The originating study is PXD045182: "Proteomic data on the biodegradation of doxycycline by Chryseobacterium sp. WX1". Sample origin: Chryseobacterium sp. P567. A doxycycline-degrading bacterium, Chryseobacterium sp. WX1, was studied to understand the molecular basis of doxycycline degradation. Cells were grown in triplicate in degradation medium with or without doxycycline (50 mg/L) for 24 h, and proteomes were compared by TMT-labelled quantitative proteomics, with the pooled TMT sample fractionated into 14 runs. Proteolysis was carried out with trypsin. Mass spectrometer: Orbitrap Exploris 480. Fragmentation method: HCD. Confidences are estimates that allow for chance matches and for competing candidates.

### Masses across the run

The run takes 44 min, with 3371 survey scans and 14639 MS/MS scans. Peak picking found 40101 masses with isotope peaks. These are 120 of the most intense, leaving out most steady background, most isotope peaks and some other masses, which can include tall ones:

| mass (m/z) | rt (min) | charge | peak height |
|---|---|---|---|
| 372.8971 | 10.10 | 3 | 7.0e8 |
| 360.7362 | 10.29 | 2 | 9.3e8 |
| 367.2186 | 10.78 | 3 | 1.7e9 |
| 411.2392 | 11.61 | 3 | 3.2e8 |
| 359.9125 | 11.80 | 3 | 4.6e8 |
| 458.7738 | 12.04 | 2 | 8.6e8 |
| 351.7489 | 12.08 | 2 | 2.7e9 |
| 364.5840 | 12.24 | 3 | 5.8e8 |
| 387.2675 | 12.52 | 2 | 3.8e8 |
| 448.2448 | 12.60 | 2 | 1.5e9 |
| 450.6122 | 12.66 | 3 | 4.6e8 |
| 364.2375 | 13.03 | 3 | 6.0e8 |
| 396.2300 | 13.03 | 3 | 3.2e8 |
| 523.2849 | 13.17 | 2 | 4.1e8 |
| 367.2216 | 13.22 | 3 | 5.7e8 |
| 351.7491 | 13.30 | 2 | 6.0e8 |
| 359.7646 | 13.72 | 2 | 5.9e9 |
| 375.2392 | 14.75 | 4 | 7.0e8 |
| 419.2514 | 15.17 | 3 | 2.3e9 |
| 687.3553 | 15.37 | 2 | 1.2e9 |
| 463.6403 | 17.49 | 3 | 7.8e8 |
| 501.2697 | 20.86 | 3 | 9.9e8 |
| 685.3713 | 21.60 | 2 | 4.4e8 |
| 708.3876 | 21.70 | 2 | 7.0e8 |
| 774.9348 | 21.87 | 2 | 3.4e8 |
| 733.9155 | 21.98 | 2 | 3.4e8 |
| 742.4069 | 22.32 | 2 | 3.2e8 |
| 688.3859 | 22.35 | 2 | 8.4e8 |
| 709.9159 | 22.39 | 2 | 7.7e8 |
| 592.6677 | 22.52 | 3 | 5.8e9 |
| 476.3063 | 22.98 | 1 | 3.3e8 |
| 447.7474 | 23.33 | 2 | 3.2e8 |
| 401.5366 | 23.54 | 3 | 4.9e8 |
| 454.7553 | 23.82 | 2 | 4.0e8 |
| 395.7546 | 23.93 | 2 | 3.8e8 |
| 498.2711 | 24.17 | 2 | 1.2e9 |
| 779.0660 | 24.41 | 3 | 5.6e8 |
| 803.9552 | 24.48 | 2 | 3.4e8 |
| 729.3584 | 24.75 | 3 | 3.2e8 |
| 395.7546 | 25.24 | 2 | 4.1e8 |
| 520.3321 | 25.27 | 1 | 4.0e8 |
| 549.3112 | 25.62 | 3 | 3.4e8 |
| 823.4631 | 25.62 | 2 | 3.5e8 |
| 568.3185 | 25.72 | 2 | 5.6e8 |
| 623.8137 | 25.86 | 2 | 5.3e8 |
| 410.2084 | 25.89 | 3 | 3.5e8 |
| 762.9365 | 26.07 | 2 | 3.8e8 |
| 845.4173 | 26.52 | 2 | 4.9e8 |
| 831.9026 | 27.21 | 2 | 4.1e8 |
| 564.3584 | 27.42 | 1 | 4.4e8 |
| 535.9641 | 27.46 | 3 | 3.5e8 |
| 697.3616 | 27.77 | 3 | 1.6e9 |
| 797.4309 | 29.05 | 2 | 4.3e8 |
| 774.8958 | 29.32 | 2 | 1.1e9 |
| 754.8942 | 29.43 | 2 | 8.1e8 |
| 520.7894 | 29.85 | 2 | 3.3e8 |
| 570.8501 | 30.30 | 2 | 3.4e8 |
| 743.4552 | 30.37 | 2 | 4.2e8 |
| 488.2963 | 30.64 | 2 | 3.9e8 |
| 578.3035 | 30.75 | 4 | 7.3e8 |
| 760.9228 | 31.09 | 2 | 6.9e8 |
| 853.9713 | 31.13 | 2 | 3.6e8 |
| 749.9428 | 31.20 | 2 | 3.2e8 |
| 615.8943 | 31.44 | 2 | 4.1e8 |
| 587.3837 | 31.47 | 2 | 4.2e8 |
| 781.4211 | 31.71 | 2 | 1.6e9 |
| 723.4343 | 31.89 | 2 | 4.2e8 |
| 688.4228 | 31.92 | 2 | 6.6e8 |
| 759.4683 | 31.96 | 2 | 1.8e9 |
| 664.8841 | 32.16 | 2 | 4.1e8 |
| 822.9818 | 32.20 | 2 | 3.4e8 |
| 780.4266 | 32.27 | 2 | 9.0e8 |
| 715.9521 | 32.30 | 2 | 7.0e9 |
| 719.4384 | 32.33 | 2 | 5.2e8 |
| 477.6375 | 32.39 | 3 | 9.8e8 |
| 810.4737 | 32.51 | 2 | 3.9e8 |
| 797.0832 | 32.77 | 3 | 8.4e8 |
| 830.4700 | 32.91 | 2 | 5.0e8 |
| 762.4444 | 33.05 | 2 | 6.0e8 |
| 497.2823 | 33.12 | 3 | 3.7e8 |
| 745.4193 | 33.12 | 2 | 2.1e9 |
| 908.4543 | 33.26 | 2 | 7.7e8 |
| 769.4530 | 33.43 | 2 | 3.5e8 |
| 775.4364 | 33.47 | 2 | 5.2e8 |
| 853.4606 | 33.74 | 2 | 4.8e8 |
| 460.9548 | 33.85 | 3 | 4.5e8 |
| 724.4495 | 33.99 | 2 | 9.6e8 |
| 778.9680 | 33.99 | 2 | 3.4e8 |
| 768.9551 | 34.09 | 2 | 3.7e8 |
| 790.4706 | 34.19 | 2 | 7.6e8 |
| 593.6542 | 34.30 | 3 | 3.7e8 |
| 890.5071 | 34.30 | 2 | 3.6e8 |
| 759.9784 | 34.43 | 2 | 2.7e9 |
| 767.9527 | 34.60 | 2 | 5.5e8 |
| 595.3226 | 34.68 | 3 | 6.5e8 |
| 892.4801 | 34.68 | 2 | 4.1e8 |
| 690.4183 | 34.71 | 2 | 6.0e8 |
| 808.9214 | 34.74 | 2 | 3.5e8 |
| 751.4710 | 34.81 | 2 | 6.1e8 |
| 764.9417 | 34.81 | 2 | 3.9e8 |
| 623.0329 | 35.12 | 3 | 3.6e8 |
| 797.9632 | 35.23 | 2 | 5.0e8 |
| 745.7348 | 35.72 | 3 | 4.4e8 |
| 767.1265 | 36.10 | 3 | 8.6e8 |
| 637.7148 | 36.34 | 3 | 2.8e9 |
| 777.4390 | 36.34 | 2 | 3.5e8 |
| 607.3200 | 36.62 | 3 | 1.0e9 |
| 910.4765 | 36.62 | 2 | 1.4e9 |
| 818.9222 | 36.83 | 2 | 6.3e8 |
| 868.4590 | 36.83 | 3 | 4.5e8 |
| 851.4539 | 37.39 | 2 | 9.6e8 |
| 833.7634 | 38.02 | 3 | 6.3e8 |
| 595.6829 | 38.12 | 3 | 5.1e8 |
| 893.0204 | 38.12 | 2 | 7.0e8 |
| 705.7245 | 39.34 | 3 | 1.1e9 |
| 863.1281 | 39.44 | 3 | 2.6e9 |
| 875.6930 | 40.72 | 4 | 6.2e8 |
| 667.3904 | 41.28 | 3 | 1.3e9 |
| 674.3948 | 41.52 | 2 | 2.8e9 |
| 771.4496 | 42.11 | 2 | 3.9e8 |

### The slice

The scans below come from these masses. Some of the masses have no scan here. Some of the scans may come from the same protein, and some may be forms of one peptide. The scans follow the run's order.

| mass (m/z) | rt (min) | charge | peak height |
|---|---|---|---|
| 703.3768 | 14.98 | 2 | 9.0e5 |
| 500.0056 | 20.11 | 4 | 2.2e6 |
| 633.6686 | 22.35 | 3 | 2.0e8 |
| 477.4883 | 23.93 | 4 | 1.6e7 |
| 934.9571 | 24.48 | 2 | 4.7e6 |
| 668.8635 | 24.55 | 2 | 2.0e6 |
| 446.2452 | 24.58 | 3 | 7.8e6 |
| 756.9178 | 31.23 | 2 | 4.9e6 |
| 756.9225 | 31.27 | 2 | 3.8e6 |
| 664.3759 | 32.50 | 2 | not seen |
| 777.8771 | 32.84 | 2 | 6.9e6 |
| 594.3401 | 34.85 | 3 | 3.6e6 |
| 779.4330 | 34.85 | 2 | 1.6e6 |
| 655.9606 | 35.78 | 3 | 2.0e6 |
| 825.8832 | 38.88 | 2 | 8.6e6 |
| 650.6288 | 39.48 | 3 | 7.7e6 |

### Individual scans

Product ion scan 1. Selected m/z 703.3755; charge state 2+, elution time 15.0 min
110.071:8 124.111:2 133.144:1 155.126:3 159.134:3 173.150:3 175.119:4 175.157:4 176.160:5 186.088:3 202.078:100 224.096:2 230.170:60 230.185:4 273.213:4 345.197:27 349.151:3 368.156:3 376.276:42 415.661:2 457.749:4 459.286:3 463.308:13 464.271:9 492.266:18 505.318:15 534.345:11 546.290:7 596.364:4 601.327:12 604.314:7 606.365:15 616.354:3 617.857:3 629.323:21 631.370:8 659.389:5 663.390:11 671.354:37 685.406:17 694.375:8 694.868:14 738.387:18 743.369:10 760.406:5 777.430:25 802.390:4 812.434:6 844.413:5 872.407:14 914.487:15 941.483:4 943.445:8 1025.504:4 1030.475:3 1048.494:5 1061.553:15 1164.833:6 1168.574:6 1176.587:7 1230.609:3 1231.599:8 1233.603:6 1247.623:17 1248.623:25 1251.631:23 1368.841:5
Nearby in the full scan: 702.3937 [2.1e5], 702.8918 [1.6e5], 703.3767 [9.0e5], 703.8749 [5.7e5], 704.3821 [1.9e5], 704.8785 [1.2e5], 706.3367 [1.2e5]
Explained peaks:
  230.170 cleaved tag
  376.276 y1
  345.197 b1
  777.430 y5
  629.323 b3
  492.266 b2
  1061.553 y7
  914.487 y6
  872.407 b5
  694.868 precursor-NH3^2+
  463.308 y2
  601.327 a3
  663.390 y4
  534.345 y3
  743.369 b4
  464.271 a2
  110.071 imm H
  694.375 precursor-H2O^2+
  943.445 b6
  844.413 a5
  760.406 y5-NH3
  457.749 y6^2+
  1030.475 b7
Best hit: [+229.1629]-DFHNEASK[+229.1629]
Chance of being right: 0.99
Source protein: Peptidase M14 (EU348_02670, A0A411DIB6, Chryseobacterium indologenes)

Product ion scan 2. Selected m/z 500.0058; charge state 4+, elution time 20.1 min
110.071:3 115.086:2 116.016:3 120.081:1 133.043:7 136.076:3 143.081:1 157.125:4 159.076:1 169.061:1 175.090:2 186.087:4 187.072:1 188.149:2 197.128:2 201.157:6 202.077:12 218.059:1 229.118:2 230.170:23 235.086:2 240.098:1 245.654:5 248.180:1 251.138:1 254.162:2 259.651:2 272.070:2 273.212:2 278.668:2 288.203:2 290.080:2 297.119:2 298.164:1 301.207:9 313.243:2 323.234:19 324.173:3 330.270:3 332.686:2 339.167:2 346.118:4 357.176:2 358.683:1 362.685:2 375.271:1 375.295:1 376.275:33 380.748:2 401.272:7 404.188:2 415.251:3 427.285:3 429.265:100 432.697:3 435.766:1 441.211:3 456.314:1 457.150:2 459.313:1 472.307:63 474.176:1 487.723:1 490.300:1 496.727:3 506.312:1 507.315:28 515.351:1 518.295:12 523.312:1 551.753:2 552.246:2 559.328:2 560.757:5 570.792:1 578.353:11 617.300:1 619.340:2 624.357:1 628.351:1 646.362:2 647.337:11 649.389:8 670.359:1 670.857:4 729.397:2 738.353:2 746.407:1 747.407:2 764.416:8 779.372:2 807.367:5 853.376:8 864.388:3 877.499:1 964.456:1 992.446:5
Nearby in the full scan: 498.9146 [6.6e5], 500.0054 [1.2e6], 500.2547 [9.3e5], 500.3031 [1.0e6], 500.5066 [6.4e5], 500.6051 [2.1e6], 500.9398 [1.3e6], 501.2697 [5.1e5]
Explained peaks:
  376.275 y1
  507.315 y2
  230.170 cleaved tag
  518.295 b2
  578.353 y3
  647.337 b3
  764.416 y5
  649.389 y4
  133.043 imm C(cam)
  560.757 b7^2+
  992.446 b6
  807.367 b4
  346.118 int. C[+57.0215]GQ
  496.727 b6^2+
  330.270 a1
  864.388 b5
  324.173 b3^2+
  432.697 b5^2+
  254.162 y2^2+
  357.176 int. QLD
  259.651 b2^2+
  619.340 a3
  552.246 b7-NH3^2+
  404.188 b4^2+
  551.753 b7-H2O^2+
  779.372 a4
  490.300 a2
  877.499 y6
  617.300 b8^2+
  964.456 a6
  487.723 b6-H2O^2+
  251.138 b2-NH3^2+
  474.176 int. C[+57.0215]GQQ
  746.407 y5-H2O
Best hit: K[+229.1629]C[+57.0215]EC[+57.0215]GQQLDAAMK[+229.1629]
Chance of being right: 0.98
Source protein: GTP cyclohydrolase-2 (ribA, A0A411DSF4, Chryseobacterium indologenes)

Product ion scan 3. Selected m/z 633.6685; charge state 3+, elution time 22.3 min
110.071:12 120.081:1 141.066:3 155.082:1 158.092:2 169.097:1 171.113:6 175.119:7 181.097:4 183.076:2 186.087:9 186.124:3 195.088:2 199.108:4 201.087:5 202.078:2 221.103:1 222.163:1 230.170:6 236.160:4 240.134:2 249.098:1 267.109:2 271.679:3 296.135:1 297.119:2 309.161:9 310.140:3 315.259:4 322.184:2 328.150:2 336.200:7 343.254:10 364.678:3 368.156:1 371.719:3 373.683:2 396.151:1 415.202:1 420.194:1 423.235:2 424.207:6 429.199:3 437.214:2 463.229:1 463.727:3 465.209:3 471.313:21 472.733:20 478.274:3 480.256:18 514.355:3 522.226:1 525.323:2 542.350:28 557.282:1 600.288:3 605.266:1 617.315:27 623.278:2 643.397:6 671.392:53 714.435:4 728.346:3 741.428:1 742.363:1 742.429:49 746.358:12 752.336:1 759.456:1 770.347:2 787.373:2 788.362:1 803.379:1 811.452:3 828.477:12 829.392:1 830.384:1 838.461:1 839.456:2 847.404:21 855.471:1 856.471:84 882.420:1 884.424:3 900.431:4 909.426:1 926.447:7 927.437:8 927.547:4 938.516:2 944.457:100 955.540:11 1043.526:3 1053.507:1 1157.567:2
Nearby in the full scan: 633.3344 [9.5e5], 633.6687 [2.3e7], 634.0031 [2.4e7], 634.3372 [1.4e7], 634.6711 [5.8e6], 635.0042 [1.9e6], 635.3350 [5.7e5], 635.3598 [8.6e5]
Explained peaks:
  944.457 y8
  856.471 b6
  671.392 b4
  742.429 b5
  542.350 b3
  617.315 y5
  471.313 b2
  847.404 y7
  472.733 y8^2+
  480.256 y4
  746.358 y6
  828.477 a6
  110.071 imm H
  955.540 b7
  343.254 b1
  309.161 y5^2+
  186.087 int. AN
  927.437 y8-NH3
  175.119 y1
  926.447 y8-H2O
  230.170 cleaved tag
  424.207 y7^2+
  171.113 int. PT-CO
  643.397 a4
  201.087 int. AE
  927.547 a7
  181.097 int. PT-H2O
  315.259 a1
  199.108 int. PT
  714.435 a5
  1043.526 y9
  310.140 int. PTE-H2O
  514.355 a3
  600.288 y5-NH3
  728.346 y6-H2O
  465.209 int. PTEH
  463.727 y8-H2O^2+
  364.678 y6-H2O^2+
  195.088 int. HG
  423.235 y3
  328.150 int. PTE
  183.076 int. AE-H2O
  267.109 int. EH
  1157.567 y10
  525.323 b3-NH3
  158.092 y1-NH3
  623.278 int. PTEHGT
  322.184 y2
  373.683 y6^2+
  938.516 b7-NH3
  830.384 y7-NH3
  415.202 y7-H2O^2+
  829.392 y7-H2O
  249.098 int. EH-H2O
  120.081 imm F
  838.461 b6-H2O
  368.156 int. TEH
  463.229 y4-NH3
  296.135 int. HGT
Best hit: [+229.1629]-IQAEANVPTEHGTFR
Chance of being right: 0.99
Source protein: GTP cyclohydrolase-2 (ribA, A0A411DSF4, Chryseobacterium indologenes)

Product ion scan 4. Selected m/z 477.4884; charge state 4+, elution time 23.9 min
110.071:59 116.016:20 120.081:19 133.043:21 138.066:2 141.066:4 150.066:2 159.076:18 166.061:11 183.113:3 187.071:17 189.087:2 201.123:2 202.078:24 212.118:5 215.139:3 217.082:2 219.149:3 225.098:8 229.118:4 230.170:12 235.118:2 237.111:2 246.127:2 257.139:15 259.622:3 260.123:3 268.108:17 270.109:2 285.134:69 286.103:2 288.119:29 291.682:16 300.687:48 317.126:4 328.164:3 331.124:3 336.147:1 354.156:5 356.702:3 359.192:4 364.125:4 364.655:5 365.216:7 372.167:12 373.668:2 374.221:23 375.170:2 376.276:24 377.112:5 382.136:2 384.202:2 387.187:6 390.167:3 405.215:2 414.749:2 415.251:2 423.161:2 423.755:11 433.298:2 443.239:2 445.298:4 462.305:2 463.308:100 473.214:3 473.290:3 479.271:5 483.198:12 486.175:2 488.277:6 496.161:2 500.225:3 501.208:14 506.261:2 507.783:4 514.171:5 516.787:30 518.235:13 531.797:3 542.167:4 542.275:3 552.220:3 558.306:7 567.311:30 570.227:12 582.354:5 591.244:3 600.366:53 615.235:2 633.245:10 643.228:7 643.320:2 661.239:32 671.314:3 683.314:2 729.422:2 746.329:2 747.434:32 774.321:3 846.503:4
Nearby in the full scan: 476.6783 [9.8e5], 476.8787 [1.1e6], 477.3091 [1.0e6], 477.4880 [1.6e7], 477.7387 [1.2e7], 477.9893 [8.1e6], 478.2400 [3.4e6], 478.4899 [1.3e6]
Explained peaks:
  463.308 y2
  285.134 b2
  110.071 imm H
  600.366 y3
  300.687 y3^2+
  747.434 y4
  661.239 b5
  567.311 y8^2+
  516.787 y7^2+
  288.119 int. TGE
  376.276 y1
  374.221 y4^2+
  133.043 imm C(cam)
  120.081 imm F
  159.076 int. TG
  187.071 int. GE
  291.682 y3-H2O^2+
  257.139 a2
  501.208 b4
  230.170 cleaved tag
  372.167 b3
  483.198 b4-H2O
  423.755 y5^2+
  633.245 a5
  225.098 int. HS
  365.216 y4-H2O^2+
  558.306 y8-H2O^2+
  643.228 b5-H2O
  387.187 int. TGEV
  488.277 y6^2+
  354.156 b3-H2O
  514.171 int. HSEC[+57.0215]
  377.112 int. SEC[+57.0215]
  582.354 y3-H2O
  479.271 y6-H2O^2+
  229.118 int. EV
  507.783 y7-H2O^2+
  445.298 y2-H2O
  846.503 y5
  141.066 int. TG-H2O
  774.321 b6
  331.124 b5^2+
  215.139 int. IT
  473.214 a4
  201.123 int. EV-CO
  384.202 int. VFH
  270.109 int. TGE-H2O
  217.082 int. SE
  729.422 y4-H2O
  375.170 int. C[+57.0215]IT
  189.087 int. SE-CO
  414.749 y5-H2O^2+
  746.329 a6
Best hit: FHSEC[+57.0215]ITGEVFHSK[+229.1629]
Chance of being right: 0.99
Source protein: GTP cyclohydrolase-2 (ribA, A0A411DSF4, Chryseobacterium indologenes)

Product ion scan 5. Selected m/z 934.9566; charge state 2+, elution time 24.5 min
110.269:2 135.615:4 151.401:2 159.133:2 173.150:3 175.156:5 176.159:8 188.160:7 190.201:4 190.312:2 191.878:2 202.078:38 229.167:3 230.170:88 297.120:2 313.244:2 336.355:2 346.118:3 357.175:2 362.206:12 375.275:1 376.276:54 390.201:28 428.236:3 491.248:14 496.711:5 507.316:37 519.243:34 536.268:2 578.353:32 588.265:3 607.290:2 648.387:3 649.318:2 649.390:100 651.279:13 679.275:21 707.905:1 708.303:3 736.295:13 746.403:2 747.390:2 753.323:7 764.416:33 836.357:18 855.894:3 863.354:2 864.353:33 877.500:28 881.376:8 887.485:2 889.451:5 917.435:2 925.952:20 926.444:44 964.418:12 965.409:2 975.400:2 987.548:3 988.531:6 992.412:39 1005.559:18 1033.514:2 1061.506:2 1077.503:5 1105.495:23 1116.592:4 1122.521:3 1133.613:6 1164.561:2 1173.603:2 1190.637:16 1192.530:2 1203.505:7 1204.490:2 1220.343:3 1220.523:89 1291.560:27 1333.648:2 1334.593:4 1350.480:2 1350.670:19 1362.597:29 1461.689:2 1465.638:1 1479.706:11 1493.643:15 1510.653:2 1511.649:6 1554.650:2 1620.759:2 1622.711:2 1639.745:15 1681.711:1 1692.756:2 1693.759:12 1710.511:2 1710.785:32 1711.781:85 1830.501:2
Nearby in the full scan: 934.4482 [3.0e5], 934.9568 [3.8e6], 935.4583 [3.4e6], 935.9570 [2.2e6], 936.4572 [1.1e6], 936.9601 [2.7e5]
Against scan 2, this peptide measures about 128.10 Da lighter. Shared peaks include that scan's y1, y2, y3, y4, y5 and y6. Moved by the same mass: scan 2's b2 to 390.201 (b1 here), b3 to 519.243 (b2 here), b4 to 679.275 (b3 here), b5 to 736.295 (b4 here), b6 to 864.353 (b5 here).
Explained peaks:
  649.390 y4
  1220.523 b8
  230.170 cleaved tag
  376.276 y1
  926.444 precursor-NH3^2+
  992.412 b6
  507.316 y2
  519.243 b2
  864.353 b5
  764.416 y5
  578.353 y3
  1362.597 b10
  390.201 b1
  877.500 y6
  1291.560 b9
  1105.495 b7
  679.275 b3
  925.952 precursor-H2O^2+
  1350.670 y10
  1005.559 y7
  836.357 a5
  1190.637 y9
  1493.643 b11
  491.248 a2
  651.279 a3
  736.295 b4
  362.206 a1
  964.418 a6
  1479.706 y11
  1203.505 b8-NH3
  988.531 y7-NH3
  1133.613 y8
  1077.503 a7
  1116.592 y8-NH3
  346.118 int. C[+57.0215]GQ
  987.548 y7-H2O
  708.303 a4
  746.403 y5-H2O
  1333.648 y10-NH3
  747.390 y5-NH3
  357.175 int. QLD
  1461.689 y11-H2O
  1173.603 y9-NH3
  1192.530 a8
  1465.638 a11
Best hit: [+229.1629]-C[+57.0215]EC[+57.0215]GQQLDAAMK[+229.1629]
Chance of being right: 0.99
Source protein: GTP cyclohydrolase-2 (ribA, A0A411DSF4, Chryseobacterium indologenes)

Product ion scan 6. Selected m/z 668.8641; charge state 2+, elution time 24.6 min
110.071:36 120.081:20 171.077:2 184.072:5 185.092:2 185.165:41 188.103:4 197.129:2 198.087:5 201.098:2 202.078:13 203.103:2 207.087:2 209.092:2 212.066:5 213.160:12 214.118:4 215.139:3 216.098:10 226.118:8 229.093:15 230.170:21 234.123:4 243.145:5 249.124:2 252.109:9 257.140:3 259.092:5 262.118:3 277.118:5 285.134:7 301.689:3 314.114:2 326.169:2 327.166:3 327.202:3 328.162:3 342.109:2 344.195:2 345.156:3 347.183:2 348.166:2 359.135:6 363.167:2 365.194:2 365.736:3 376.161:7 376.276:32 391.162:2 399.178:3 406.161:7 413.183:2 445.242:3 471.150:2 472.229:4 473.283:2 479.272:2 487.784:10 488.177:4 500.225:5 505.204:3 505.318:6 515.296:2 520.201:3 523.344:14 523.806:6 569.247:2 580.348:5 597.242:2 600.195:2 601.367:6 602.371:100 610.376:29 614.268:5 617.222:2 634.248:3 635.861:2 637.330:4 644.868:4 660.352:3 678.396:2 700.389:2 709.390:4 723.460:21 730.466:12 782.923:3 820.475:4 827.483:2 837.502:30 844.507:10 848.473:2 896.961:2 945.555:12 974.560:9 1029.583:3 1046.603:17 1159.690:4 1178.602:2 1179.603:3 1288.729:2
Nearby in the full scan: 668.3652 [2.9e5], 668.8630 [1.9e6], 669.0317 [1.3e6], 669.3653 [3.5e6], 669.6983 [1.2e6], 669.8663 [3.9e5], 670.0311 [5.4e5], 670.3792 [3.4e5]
Explained peaks:
  110.071 imm H
  376.276 y1
  837.502 y5
  610.376 y3
  230.170 cleaved tag
  723.460 y4
  120.081 imm F
  523.344 y2
  487.784 y6^2+
  216.098 b2
  974.560 y6
  500.225 b4
  614.268 b5
  198.087 b2-H2O
  188.103 a2
  820.475 y5-NH3
  472.229 b8-H2O^2+
  399.178 b7-NH3^2+
  345.156 b3-H2O
  660.352 precursor-NH3^2+
  597.242 b5-NH3
  365.194 int. HNL
  363.167 b3
  479.272 y6-NH3^2+
Best hit: NTFHNLSFK[+229.1629]
Chance of being right: 0.99
Source protein: TonB-dependent receptor (EU348_19055, A0A411DS12, Chryseobacterium indologenes)

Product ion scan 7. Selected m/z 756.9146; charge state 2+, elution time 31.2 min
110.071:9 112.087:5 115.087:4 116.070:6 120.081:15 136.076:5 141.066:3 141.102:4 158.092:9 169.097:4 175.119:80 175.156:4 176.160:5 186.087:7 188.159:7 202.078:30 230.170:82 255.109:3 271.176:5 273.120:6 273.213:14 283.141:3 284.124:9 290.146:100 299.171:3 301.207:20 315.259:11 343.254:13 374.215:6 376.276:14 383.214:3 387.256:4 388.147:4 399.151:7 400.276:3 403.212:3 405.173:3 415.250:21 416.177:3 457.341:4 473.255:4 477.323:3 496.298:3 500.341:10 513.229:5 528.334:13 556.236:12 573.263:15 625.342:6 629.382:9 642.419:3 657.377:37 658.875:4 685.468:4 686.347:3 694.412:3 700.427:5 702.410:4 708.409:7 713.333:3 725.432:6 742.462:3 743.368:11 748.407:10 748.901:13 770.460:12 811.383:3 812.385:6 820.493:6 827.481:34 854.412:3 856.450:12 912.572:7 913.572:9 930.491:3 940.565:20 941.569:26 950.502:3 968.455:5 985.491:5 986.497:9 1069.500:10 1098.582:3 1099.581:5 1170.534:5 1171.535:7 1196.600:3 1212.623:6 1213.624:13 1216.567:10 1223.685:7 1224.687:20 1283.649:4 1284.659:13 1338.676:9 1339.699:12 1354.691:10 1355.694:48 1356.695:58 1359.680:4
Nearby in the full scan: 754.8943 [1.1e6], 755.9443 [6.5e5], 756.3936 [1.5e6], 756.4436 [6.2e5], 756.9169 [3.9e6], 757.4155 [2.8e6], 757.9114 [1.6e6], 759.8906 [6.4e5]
Explained peaks:
  290.146 y2
  230.170 cleaved tag
  175.119 y1
  657.377 b4
  827.481 b6
  415.250 b2
  940.565 b7
  301.207 b1
  573.263 y5
  273.213 a1
  528.334 b3
  770.460 b5
  856.450 y8
  556.236 y5-NH3
  743.368 y7
  748.407 precursor-NH3^2+
  500.341 a3
  158.092 y1-NH3
  629.382 a4
  284.124 int. PAD
  1223.685 b10
  912.572 a7
  399.151 int. PADD
  1212.623 y11
  273.120 y2-NH3
  112.087 imm R-NH3
  985.491 y9
  141.102 int. PA-CO
  388.147 y3-NH3
  387.256 a2
  169.097 int. PA
  1098.582 y10
  686.347 y6
  742.462 a5
  405.173 y3
Best hit: [+229.1629]-ANLELGLPADDR
Chance of being right: 0.99
Source protein: GTP cyclohydrolase-2 (ribA, A0A411DSF4, Chryseobacterium indologenes)

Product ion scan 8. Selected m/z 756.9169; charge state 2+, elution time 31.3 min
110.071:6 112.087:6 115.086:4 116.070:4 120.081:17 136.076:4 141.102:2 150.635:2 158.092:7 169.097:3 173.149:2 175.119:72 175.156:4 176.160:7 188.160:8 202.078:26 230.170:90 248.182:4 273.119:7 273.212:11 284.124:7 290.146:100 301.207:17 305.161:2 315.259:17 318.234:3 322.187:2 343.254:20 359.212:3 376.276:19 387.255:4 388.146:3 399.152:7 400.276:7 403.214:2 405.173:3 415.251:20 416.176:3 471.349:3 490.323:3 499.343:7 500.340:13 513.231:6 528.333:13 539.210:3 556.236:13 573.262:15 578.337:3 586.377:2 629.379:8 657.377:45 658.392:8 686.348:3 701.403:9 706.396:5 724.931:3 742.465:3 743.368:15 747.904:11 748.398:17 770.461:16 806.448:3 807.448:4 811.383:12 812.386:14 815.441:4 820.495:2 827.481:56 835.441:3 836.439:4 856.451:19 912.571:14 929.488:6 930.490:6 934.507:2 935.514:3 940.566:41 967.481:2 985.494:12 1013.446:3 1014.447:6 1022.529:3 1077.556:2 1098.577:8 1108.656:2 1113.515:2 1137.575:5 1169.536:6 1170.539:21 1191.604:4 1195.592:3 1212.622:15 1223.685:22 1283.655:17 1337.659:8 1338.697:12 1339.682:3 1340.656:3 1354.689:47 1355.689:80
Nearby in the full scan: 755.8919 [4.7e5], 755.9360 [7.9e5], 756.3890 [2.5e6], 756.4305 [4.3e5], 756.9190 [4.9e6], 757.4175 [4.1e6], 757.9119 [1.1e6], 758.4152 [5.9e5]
Same precursor as scan 7 and at about the same time. The peaks in common include scan 7's y3, y5, y6, y7, y8, y9, y10 and y11.
Explained peaks:
  290.146 y2
  230.170 cleaved tag
  175.119 y1
  827.481 b6
  657.377 b4
  940.566 b7
  1223.685 b10
  415.251 b2
  856.451 y8
  301.207 b1
  748.398 precursor-NH3^2+
  770.461 b5
  743.368 y7
  573.262 y5
  1212.622 y11
  912.571 a7
  500.340 a3
  556.236 y5-NH3
  528.333 b3
  985.494 y9
  273.212 a1
  747.904 precursor-H2O^2+
  1098.577 y10
  629.379 a4
  273.119 y2-NH3
  399.152 int. PADD
  284.124 int. PAD
  158.092 y1-NH3
  112.087 imm R-NH3
  387.255 a2
  169.097 int. PA
  742.465 a5
  405.173 y3
  388.146 y3-NH3
  1195.592 y11-NH3
  686.348 y6
  967.481 y9-H2O
  141.102 int. PA-CO
  1108.656 b9
Best hit: [+229.1629]-ANLELGLPADDR
Chance of being right: 0.99
Source protein: GTP cyclohydrolase-2 (ribA, A0A411DSF4, Chryseobacterium indologenes)

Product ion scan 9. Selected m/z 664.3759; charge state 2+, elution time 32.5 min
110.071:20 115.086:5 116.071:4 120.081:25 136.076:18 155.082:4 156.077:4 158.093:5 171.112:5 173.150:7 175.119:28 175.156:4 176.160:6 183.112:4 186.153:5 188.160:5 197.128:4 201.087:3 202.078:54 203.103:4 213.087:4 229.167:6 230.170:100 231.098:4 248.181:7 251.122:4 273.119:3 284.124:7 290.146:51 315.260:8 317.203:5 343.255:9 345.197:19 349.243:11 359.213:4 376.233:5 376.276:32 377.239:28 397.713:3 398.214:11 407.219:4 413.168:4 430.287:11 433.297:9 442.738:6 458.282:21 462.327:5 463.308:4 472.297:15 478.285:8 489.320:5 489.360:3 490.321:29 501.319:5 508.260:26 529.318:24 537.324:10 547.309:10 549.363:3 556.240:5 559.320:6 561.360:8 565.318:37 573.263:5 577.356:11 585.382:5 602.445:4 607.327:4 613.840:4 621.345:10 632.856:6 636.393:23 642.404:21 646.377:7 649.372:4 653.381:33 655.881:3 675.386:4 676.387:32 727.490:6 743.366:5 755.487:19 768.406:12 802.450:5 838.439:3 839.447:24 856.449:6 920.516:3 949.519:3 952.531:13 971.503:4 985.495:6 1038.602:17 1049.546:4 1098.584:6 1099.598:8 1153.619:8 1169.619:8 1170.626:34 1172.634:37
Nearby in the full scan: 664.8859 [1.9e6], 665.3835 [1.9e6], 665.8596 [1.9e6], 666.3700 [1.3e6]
Compared with scan 7, this peptide measures about 185.08 Da lighter. The peaks in common include that scan's y1, y2, y5, y7, y8 and y9. Shifted by that mass: scan 7's b3 to 343.255 (b1 here), b4 to 472.297 (b2 here), b5 to 585.382 (b3 here), b6 to 642.404 (b4 here), b7 to 755.487 (b5 here).
Explained peaks:
  230.170 cleaved tag
  290.146 y2
  175.119 y1
  642.404 b4
  755.487 b5
  1038.602 b8
  472.297 b2
  343.255 b1
  1153.619 b9
  315.260 a1
  856.449 y8
  985.495 y9
  727.490 a5
  743.366 y7
  158.093 y1-NH3
  585.382 b3
  573.263 y5
  556.240 y5-NH3
  273.119 y2-NH3
  838.439 y8-H2O
Best hit: [+229.1629]-LELGLPADDR
Chance of being right: 0.99
Source protein: GTP cyclohydrolase-2 (ribA, A0A411DSF4, Chryseobacterium indologenes)

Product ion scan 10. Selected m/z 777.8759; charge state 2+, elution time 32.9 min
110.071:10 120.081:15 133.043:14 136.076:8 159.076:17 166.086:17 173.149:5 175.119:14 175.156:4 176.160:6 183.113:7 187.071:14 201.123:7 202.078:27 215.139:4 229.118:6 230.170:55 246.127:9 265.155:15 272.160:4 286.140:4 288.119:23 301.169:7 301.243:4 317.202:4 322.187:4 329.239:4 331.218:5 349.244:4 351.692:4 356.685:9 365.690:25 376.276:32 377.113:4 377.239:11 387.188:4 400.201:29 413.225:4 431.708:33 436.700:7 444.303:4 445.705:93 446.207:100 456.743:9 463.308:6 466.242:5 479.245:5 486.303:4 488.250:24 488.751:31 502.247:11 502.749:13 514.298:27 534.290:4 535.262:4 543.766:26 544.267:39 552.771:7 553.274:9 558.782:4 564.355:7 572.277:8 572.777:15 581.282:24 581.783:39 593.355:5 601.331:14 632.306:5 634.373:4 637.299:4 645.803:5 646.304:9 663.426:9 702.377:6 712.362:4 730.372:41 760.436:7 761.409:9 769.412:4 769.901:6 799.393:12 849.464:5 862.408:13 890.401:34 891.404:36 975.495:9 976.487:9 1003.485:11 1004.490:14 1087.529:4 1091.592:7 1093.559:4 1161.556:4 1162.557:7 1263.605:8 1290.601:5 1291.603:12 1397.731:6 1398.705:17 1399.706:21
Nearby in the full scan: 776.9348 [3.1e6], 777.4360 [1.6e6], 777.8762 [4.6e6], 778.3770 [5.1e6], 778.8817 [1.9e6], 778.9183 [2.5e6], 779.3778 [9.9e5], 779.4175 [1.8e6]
Explained peaks:
  446.207 b5^2+ isotope
  445.705 b5^2+
  230.170 cleaved tag
  730.372 b4
  891.404 b5 isotope
  890.401 b5
  514.298 b2
  543.766 b7-H2O^2+
  581.282 b8^2+
  288.119 int. TGE
  166.086 y1
  120.081 imm F
  265.155 y2
  133.043 imm C(cam)
  1004.490 b6 isotope
  601.331 b3
  862.408 a5
  502.749 b6^2+ isotope
  1003.485 b6
  377.239 b1
  502.247 b6^2+
  110.071 imm H
  553.274 b7^2+ isotope
  975.495 a6
  572.277 b8-H2O^2+
  436.700 b5-H2O^2+
  552.771 b7^2+
  702.377 a4
  1290.601 b9
  645.803 b9^2+
  486.303 a2
  1161.556 b8
  387.188 int. TGEV
  349.244 a1
  272.160 int. ITG
  712.362 b4-H2O
  377.113 int. SEC[+57.0215]
  286.140 int. GEV
Best hit: [+229.1629]-FHSEC[+57.0215]ITGEVF
Chance of being right: 0.99
Source protein: GTP cyclohydrolase-2 (ribA, A0A411DSF4, Chryseobacterium indologenes)

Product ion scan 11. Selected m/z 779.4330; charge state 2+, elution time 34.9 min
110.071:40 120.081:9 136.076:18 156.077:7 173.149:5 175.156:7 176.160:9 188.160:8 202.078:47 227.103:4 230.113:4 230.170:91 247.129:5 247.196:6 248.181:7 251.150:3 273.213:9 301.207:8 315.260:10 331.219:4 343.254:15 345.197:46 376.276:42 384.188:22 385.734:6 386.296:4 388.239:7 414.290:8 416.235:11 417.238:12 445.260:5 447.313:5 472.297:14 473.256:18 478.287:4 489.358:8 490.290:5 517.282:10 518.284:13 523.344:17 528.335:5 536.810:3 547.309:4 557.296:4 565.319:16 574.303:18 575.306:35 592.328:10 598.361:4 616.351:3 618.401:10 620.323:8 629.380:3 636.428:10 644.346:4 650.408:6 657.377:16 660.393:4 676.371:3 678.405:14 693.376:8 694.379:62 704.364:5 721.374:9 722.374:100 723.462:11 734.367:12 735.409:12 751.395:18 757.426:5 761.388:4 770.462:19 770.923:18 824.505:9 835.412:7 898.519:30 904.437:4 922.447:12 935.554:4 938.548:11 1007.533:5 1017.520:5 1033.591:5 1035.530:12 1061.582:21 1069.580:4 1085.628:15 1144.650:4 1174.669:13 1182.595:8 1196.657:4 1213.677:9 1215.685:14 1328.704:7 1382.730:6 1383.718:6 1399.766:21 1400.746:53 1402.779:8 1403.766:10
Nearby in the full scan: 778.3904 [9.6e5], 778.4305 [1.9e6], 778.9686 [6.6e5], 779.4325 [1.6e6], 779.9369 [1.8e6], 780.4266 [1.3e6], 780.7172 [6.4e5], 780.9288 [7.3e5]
Explained peaks:
  230.170 cleaved tag
  345.197 b1
  376.276 y1
  473.256 b2
  770.923 precursor-NH3^2+
  523.344 y2
  1085.628 y7
  1035.530 b7
  734.367 b4
  922.447 b6
  938.548 y6
  723.462 y4
  636.428 y3
  592.328 a3
  824.505 y5
  120.081 imm F
  1213.677 y8
  620.323 b3
  1182.595 b8
  835.412 b5
  445.260 a2
  1017.520 b7-H2O
  1007.533 a7
  1196.657 y8-NH3
  904.437 b6-H2O
Best hit: [+229.1629]-DQFNTSLFK[+229.1629]
Chance of being right: 0.90
Source protein: TonB-dependent receptor (EU348_19055, A0A411DS12, Chryseobacterium indologenes)

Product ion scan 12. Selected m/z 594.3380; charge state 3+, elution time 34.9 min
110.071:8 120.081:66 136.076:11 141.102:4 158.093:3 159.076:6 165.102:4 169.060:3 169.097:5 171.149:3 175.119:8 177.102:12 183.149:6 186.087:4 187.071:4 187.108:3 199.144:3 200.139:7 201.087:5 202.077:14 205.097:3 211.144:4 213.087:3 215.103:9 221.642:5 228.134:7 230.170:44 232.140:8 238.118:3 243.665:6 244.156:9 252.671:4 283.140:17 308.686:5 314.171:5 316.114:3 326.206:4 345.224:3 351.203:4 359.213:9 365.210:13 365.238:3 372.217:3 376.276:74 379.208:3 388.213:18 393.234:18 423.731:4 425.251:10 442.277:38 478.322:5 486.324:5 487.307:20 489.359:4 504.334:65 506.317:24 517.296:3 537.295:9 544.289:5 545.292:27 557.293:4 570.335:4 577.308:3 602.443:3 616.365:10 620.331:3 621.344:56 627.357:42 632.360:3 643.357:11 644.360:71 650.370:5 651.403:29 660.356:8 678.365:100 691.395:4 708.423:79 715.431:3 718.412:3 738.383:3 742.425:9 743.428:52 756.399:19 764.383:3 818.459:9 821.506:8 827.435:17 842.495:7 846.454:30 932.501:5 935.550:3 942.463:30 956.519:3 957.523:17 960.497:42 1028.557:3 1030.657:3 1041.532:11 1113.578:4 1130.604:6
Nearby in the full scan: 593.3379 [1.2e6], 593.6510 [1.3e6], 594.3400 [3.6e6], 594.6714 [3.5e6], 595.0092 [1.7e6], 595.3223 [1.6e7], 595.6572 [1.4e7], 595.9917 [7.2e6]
Explained peaks:
  678.365 b4
  708.423 y4
  376.276 y1
  120.081 imm F
  504.334 y2
  621.344 b3
  230.170 cleaved tag
  960.497 b7
  846.454 b6
  651.403 y3
  506.317 b2
  487.307 y2-NH3
  393.234 b1
  283.140 int. PAN
  177.102 int. GF-CO
  136.076 imm Y
  818.459 a6
  244.156 y2-NH3^2+
  660.356 b4-H2O
  821.506 y5
  200.139 int. NL-CO
  228.134 int. NL
  1130.604 b9
  169.097 int. PA
  932.501 a7
  486.324 y2-H2O
  650.370 a4
  478.322 a2
  252.671 y2^2+
  326.206 y3^2+
  141.102 int. PA-CO
  186.087 int. AN
  691.395 y4-NH3
  1113.578 b9-NH3
  365.238 a1
  205.097 int. GF
  158.093 int. AN-CO
  935.550 y6
Best hit: [+229.1629]-YIN[+0.9840]GPANLGFQK[+229.1629]
Chance of being right: 0.99
Source protein: TonB-dependent receptor (EU348_19055, A0A411DS12, Chryseobacterium indologenes)

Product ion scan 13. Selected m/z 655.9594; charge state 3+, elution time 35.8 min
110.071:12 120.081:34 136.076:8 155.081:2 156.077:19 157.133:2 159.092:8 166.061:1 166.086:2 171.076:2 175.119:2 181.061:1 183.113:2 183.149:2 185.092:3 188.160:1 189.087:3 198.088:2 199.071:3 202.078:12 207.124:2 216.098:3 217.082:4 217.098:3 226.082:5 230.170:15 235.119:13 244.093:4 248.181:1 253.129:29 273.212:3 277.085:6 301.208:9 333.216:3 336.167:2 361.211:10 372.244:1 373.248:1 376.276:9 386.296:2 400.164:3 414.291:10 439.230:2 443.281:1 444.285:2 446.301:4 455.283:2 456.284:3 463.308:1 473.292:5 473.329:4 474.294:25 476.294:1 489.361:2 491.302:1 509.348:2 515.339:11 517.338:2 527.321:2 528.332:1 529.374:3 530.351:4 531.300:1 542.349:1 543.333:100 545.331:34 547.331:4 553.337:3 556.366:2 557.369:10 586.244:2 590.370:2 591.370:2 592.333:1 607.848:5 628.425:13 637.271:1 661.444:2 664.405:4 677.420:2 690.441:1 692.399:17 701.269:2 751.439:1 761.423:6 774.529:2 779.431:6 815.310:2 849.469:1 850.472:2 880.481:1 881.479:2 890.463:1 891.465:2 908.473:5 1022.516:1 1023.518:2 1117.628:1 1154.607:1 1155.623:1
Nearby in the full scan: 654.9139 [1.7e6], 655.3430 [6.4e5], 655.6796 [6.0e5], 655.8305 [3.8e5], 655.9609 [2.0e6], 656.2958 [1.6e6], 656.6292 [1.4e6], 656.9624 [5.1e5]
Explained peaks:
  545.331 b3
  120.081 imm F
  253.129 y2
  474.294 b2
  156.077 y1
  692.399 b4
  230.170 cleaved tag
  235.119 y2-H2O
  110.071 imm H
  361.211 b1
  159.092 imm W
  779.431 b5
  761.423 b5-H2O
  908.473 b6
  664.405 a4
  446.301 a2
  456.284 b2-H2O
  333.216 a1
  400.164 y3
  336.167 y3-CH4SO
  527.321 b3-H2O
  701.269 y5
  517.338 a3
  586.244 y4
  881.479 a6 isotope
  815.310 y6
  1022.516 b7
  880.481 a6
  637.271 y5-CH4SO
  890.463 b6-H2O
  751.439 a5
Best hit: [+229.1629]-MIAFSENENDWM[+15.9949]PH
Chance of being right: 0.99
Source protein: GTP cyclohydrolase-2 (ribA, A0A411DSF4, Chryseobacterium indologenes)

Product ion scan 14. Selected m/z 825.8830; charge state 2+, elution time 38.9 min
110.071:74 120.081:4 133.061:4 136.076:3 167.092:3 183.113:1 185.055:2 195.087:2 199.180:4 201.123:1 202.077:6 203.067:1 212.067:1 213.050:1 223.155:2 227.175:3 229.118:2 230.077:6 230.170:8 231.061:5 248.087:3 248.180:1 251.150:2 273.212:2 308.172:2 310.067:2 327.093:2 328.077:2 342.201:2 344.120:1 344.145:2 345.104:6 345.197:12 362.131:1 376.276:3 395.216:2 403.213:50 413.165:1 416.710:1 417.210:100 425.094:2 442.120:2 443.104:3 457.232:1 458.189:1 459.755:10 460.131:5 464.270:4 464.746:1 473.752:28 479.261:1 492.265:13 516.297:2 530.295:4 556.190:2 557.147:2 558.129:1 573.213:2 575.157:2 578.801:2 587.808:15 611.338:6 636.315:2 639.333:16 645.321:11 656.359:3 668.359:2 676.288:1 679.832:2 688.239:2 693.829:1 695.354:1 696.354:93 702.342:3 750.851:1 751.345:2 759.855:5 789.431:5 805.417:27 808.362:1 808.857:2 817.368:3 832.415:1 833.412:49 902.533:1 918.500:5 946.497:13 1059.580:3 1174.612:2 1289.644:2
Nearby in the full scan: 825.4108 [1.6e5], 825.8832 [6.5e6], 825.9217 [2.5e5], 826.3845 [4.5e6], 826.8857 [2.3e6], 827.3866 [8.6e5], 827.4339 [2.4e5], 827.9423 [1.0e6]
Explained peaks:
  696.354 b4
  110.071 imm H
  833.412 b5
  473.752 b6^2+
  805.417 a5
  639.333 b3
  587.808 b8^2+
  946.497 b6
  492.265 b2
  345.197 b1
  645.321 b9^2+
  230.170 cleaved tag
  345.104 y3-NH3
  611.338 a3
  230.077 y2-H2O
  759.855 b11^2+
  231.061 y2-NH3
  918.500 a6
  460.131 y4-NH3
  464.270 a2
  530.295 b7^2+
  199.180 int. LL-CO
  120.081 imm F
  133.061 y1
  1059.580 b7
  248.087 y2
  702.342 b10^2+
  817.368 precursor-NH3^2+
  167.092 int. GH-CO
  227.175 int. LL
  229.118 int. LD
  251.150 int. HL
  751.345 b11-NH3^2+
  1174.612 b8
  575.157 y5-NH3
  195.087 int. GH
  344.145 int. LDD
  308.172 int. GHL
  668.359 a4
  688.239 y6-NH3
  223.155 int. HL-CO
  342.201 int. LLD
  636.315 b9-H2O^2+
  578.801 b8-H2O^2+
  1289.644 b9
  750.851 b11-H2O^2+
  479.261 int. HLLD
  201.123 int. LD-CO
  362.131 y3
  458.189 int. LDDN
  464.746 b6-H2O^2+
  693.829 b10-NH3^2+
  457.232 int. LLDD
  344.120 y3-H2O
Best hit: [+229.1629]-DFFGHLLDDNDN
Chance of being right: 0.99
Source protein: GTP cyclohydrolase-2 (ribA, A0A411DSF4, Chryseobacterium indologenes)

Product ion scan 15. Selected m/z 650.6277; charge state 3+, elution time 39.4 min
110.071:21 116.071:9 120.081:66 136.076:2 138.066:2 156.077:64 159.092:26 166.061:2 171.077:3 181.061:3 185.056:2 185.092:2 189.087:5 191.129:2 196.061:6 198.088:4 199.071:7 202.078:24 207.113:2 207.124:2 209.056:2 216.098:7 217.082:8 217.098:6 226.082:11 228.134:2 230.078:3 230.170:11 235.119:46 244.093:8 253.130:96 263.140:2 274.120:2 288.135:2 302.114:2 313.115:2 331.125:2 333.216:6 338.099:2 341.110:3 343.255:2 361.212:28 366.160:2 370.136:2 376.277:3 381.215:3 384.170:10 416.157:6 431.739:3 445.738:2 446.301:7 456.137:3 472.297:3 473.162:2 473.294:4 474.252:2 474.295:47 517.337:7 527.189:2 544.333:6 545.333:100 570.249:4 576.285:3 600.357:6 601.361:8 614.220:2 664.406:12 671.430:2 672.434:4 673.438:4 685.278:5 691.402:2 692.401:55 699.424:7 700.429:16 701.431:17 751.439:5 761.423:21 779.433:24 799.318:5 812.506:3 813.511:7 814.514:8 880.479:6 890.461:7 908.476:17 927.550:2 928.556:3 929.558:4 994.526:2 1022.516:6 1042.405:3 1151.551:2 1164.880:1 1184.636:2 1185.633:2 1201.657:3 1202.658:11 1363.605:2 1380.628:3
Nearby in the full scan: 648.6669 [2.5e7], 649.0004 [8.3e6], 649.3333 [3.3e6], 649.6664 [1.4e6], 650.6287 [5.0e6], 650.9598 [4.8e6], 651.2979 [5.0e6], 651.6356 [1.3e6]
Compared with scan 13, this peptide measures about 16.00 Da lighter. Recurring here: that scan's b2, b3, b4, b5, b6, b7, y1 and y2. Shifted by that mass: that scan's y3 to 384.170, y4 to 570.249, y5 to 685.278, y6 to 799.318.
Explained peaks:
  545.333 b3
  253.130 y2
  120.081 imm F
  156.077 y1
  692.401 b4
  474.295 b2
  235.119 y2-H2O
  361.212 b1
  159.092 imm W
  779.433 b5
  761.423 b5-H2O
  110.071 imm H
  908.476 b6
  664.406 a4
  230.170 cleaved tag
  226.082 int. EN-H2O
  384.170 y3
  217.082 int. SE
  244.093 int. EN
  446.301 a2
  890.461 b6-H2O
  199.071 int. SE-H2O
  517.337 a3
  216.098 int. EN-CO
  333.216 a1
  880.479 a6
  1022.516 b7
  416.157 int. NDW
  685.278 y5
  799.318 y6
  751.439 a5
  189.087 int. SE-CO
  570.249 y4
  230.078 int. ND
  1380.628 b10
  1042.405 y8
  302.114 int. DW
  473.162 int. NEND
  313.115 int. SEN-H2O
  331.125 int. SEN
  366.160 y3-H2O
  1363.605 b10-NH3
  138.066 y1-H2O
  274.120 int. DW-CO
  994.526 a7
Best hit: [+229.1629]-MIAFSENENDWMPH
Chance of being right: 0.99
Source protein: GTP cyclohydrolase-2 (ribA, A0A411DSF4, Chryseobacterium indologenes)

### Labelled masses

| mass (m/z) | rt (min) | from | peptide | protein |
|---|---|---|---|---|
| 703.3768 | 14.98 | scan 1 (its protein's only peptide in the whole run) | [+229.1629]-DFHNEASK[+229.1629] | Peptidase M14 (A0A411DIB6) (rests on one peptide) |
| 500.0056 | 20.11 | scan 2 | K[+229.1629]C[+57.0215]EC[+57.0215]GQQLDAAMK[+229.1629] | ribA |
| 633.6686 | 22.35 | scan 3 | [+229.1629]-IQAEANVPTEHGTFR | ribA |
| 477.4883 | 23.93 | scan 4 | FHSEC[+57.0215]ITGEVFHSK[+229.1629] | ribA |
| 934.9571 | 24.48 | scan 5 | [+229.1629]-C[+57.0215]EC[+57.0215]GQQLDAAMK[+229.1629] | ribA |
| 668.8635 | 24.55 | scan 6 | NTFHNLSFK[+229.1629] | TonB-dependent receptor (A0A411DS12) |
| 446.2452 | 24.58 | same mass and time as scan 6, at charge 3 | NTFHNLSFK[+229.1629] | TonB-dependent receptor (A0A411DS12) |
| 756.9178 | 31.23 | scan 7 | [+229.1629]-ANLELGLPADDR | ribA |
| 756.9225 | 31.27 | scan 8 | [+229.1629]-ANLELGLPADDR | ribA |
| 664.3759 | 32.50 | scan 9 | [+229.1629]-LELGLPADDR | ribA |
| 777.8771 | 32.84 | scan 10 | [+229.1629]-FHSEC[+57.0215]ITGEVF | ribA |
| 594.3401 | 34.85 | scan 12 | [+229.1629]-YIN[+0.9840]GPANLGFQK[+229.1629] | TonB-dependent receptor (A0A411DS12) |
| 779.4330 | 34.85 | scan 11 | [+229.1629]-DQFNTSLFK[+229.1629] | TonB-dependent receptor (A0A411DS12) |
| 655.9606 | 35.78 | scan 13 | [+229.1629]-MIAFSENENDWM[+15.9949]PH | ribA |
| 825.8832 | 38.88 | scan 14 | [+229.1629]-DFFGHLLDDNDN | ribA |
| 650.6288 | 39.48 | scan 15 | [+229.1629]-MIAFSENENDWMPH | ribA |

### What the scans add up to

- Scans 2, 3, 4, 5, 7, 8, 9, 10, 13, 14 and 15: 9 peptides of GTP cyclohydrolase-2 (ribA, A0A411DSF4, Chryseobacterium indologenes). These scans cover residues 4-32, 50-76, 116-127 and 187-198 of its 198 residues.
- Scans 6, 11 and 12: 3 peptides of TonB-dependent receptor (EU348_19055, A0A411DS12, Chryseobacterium indologenes). These scans cover residues 195-203, 339-347 and 498-509 of its 748 residues.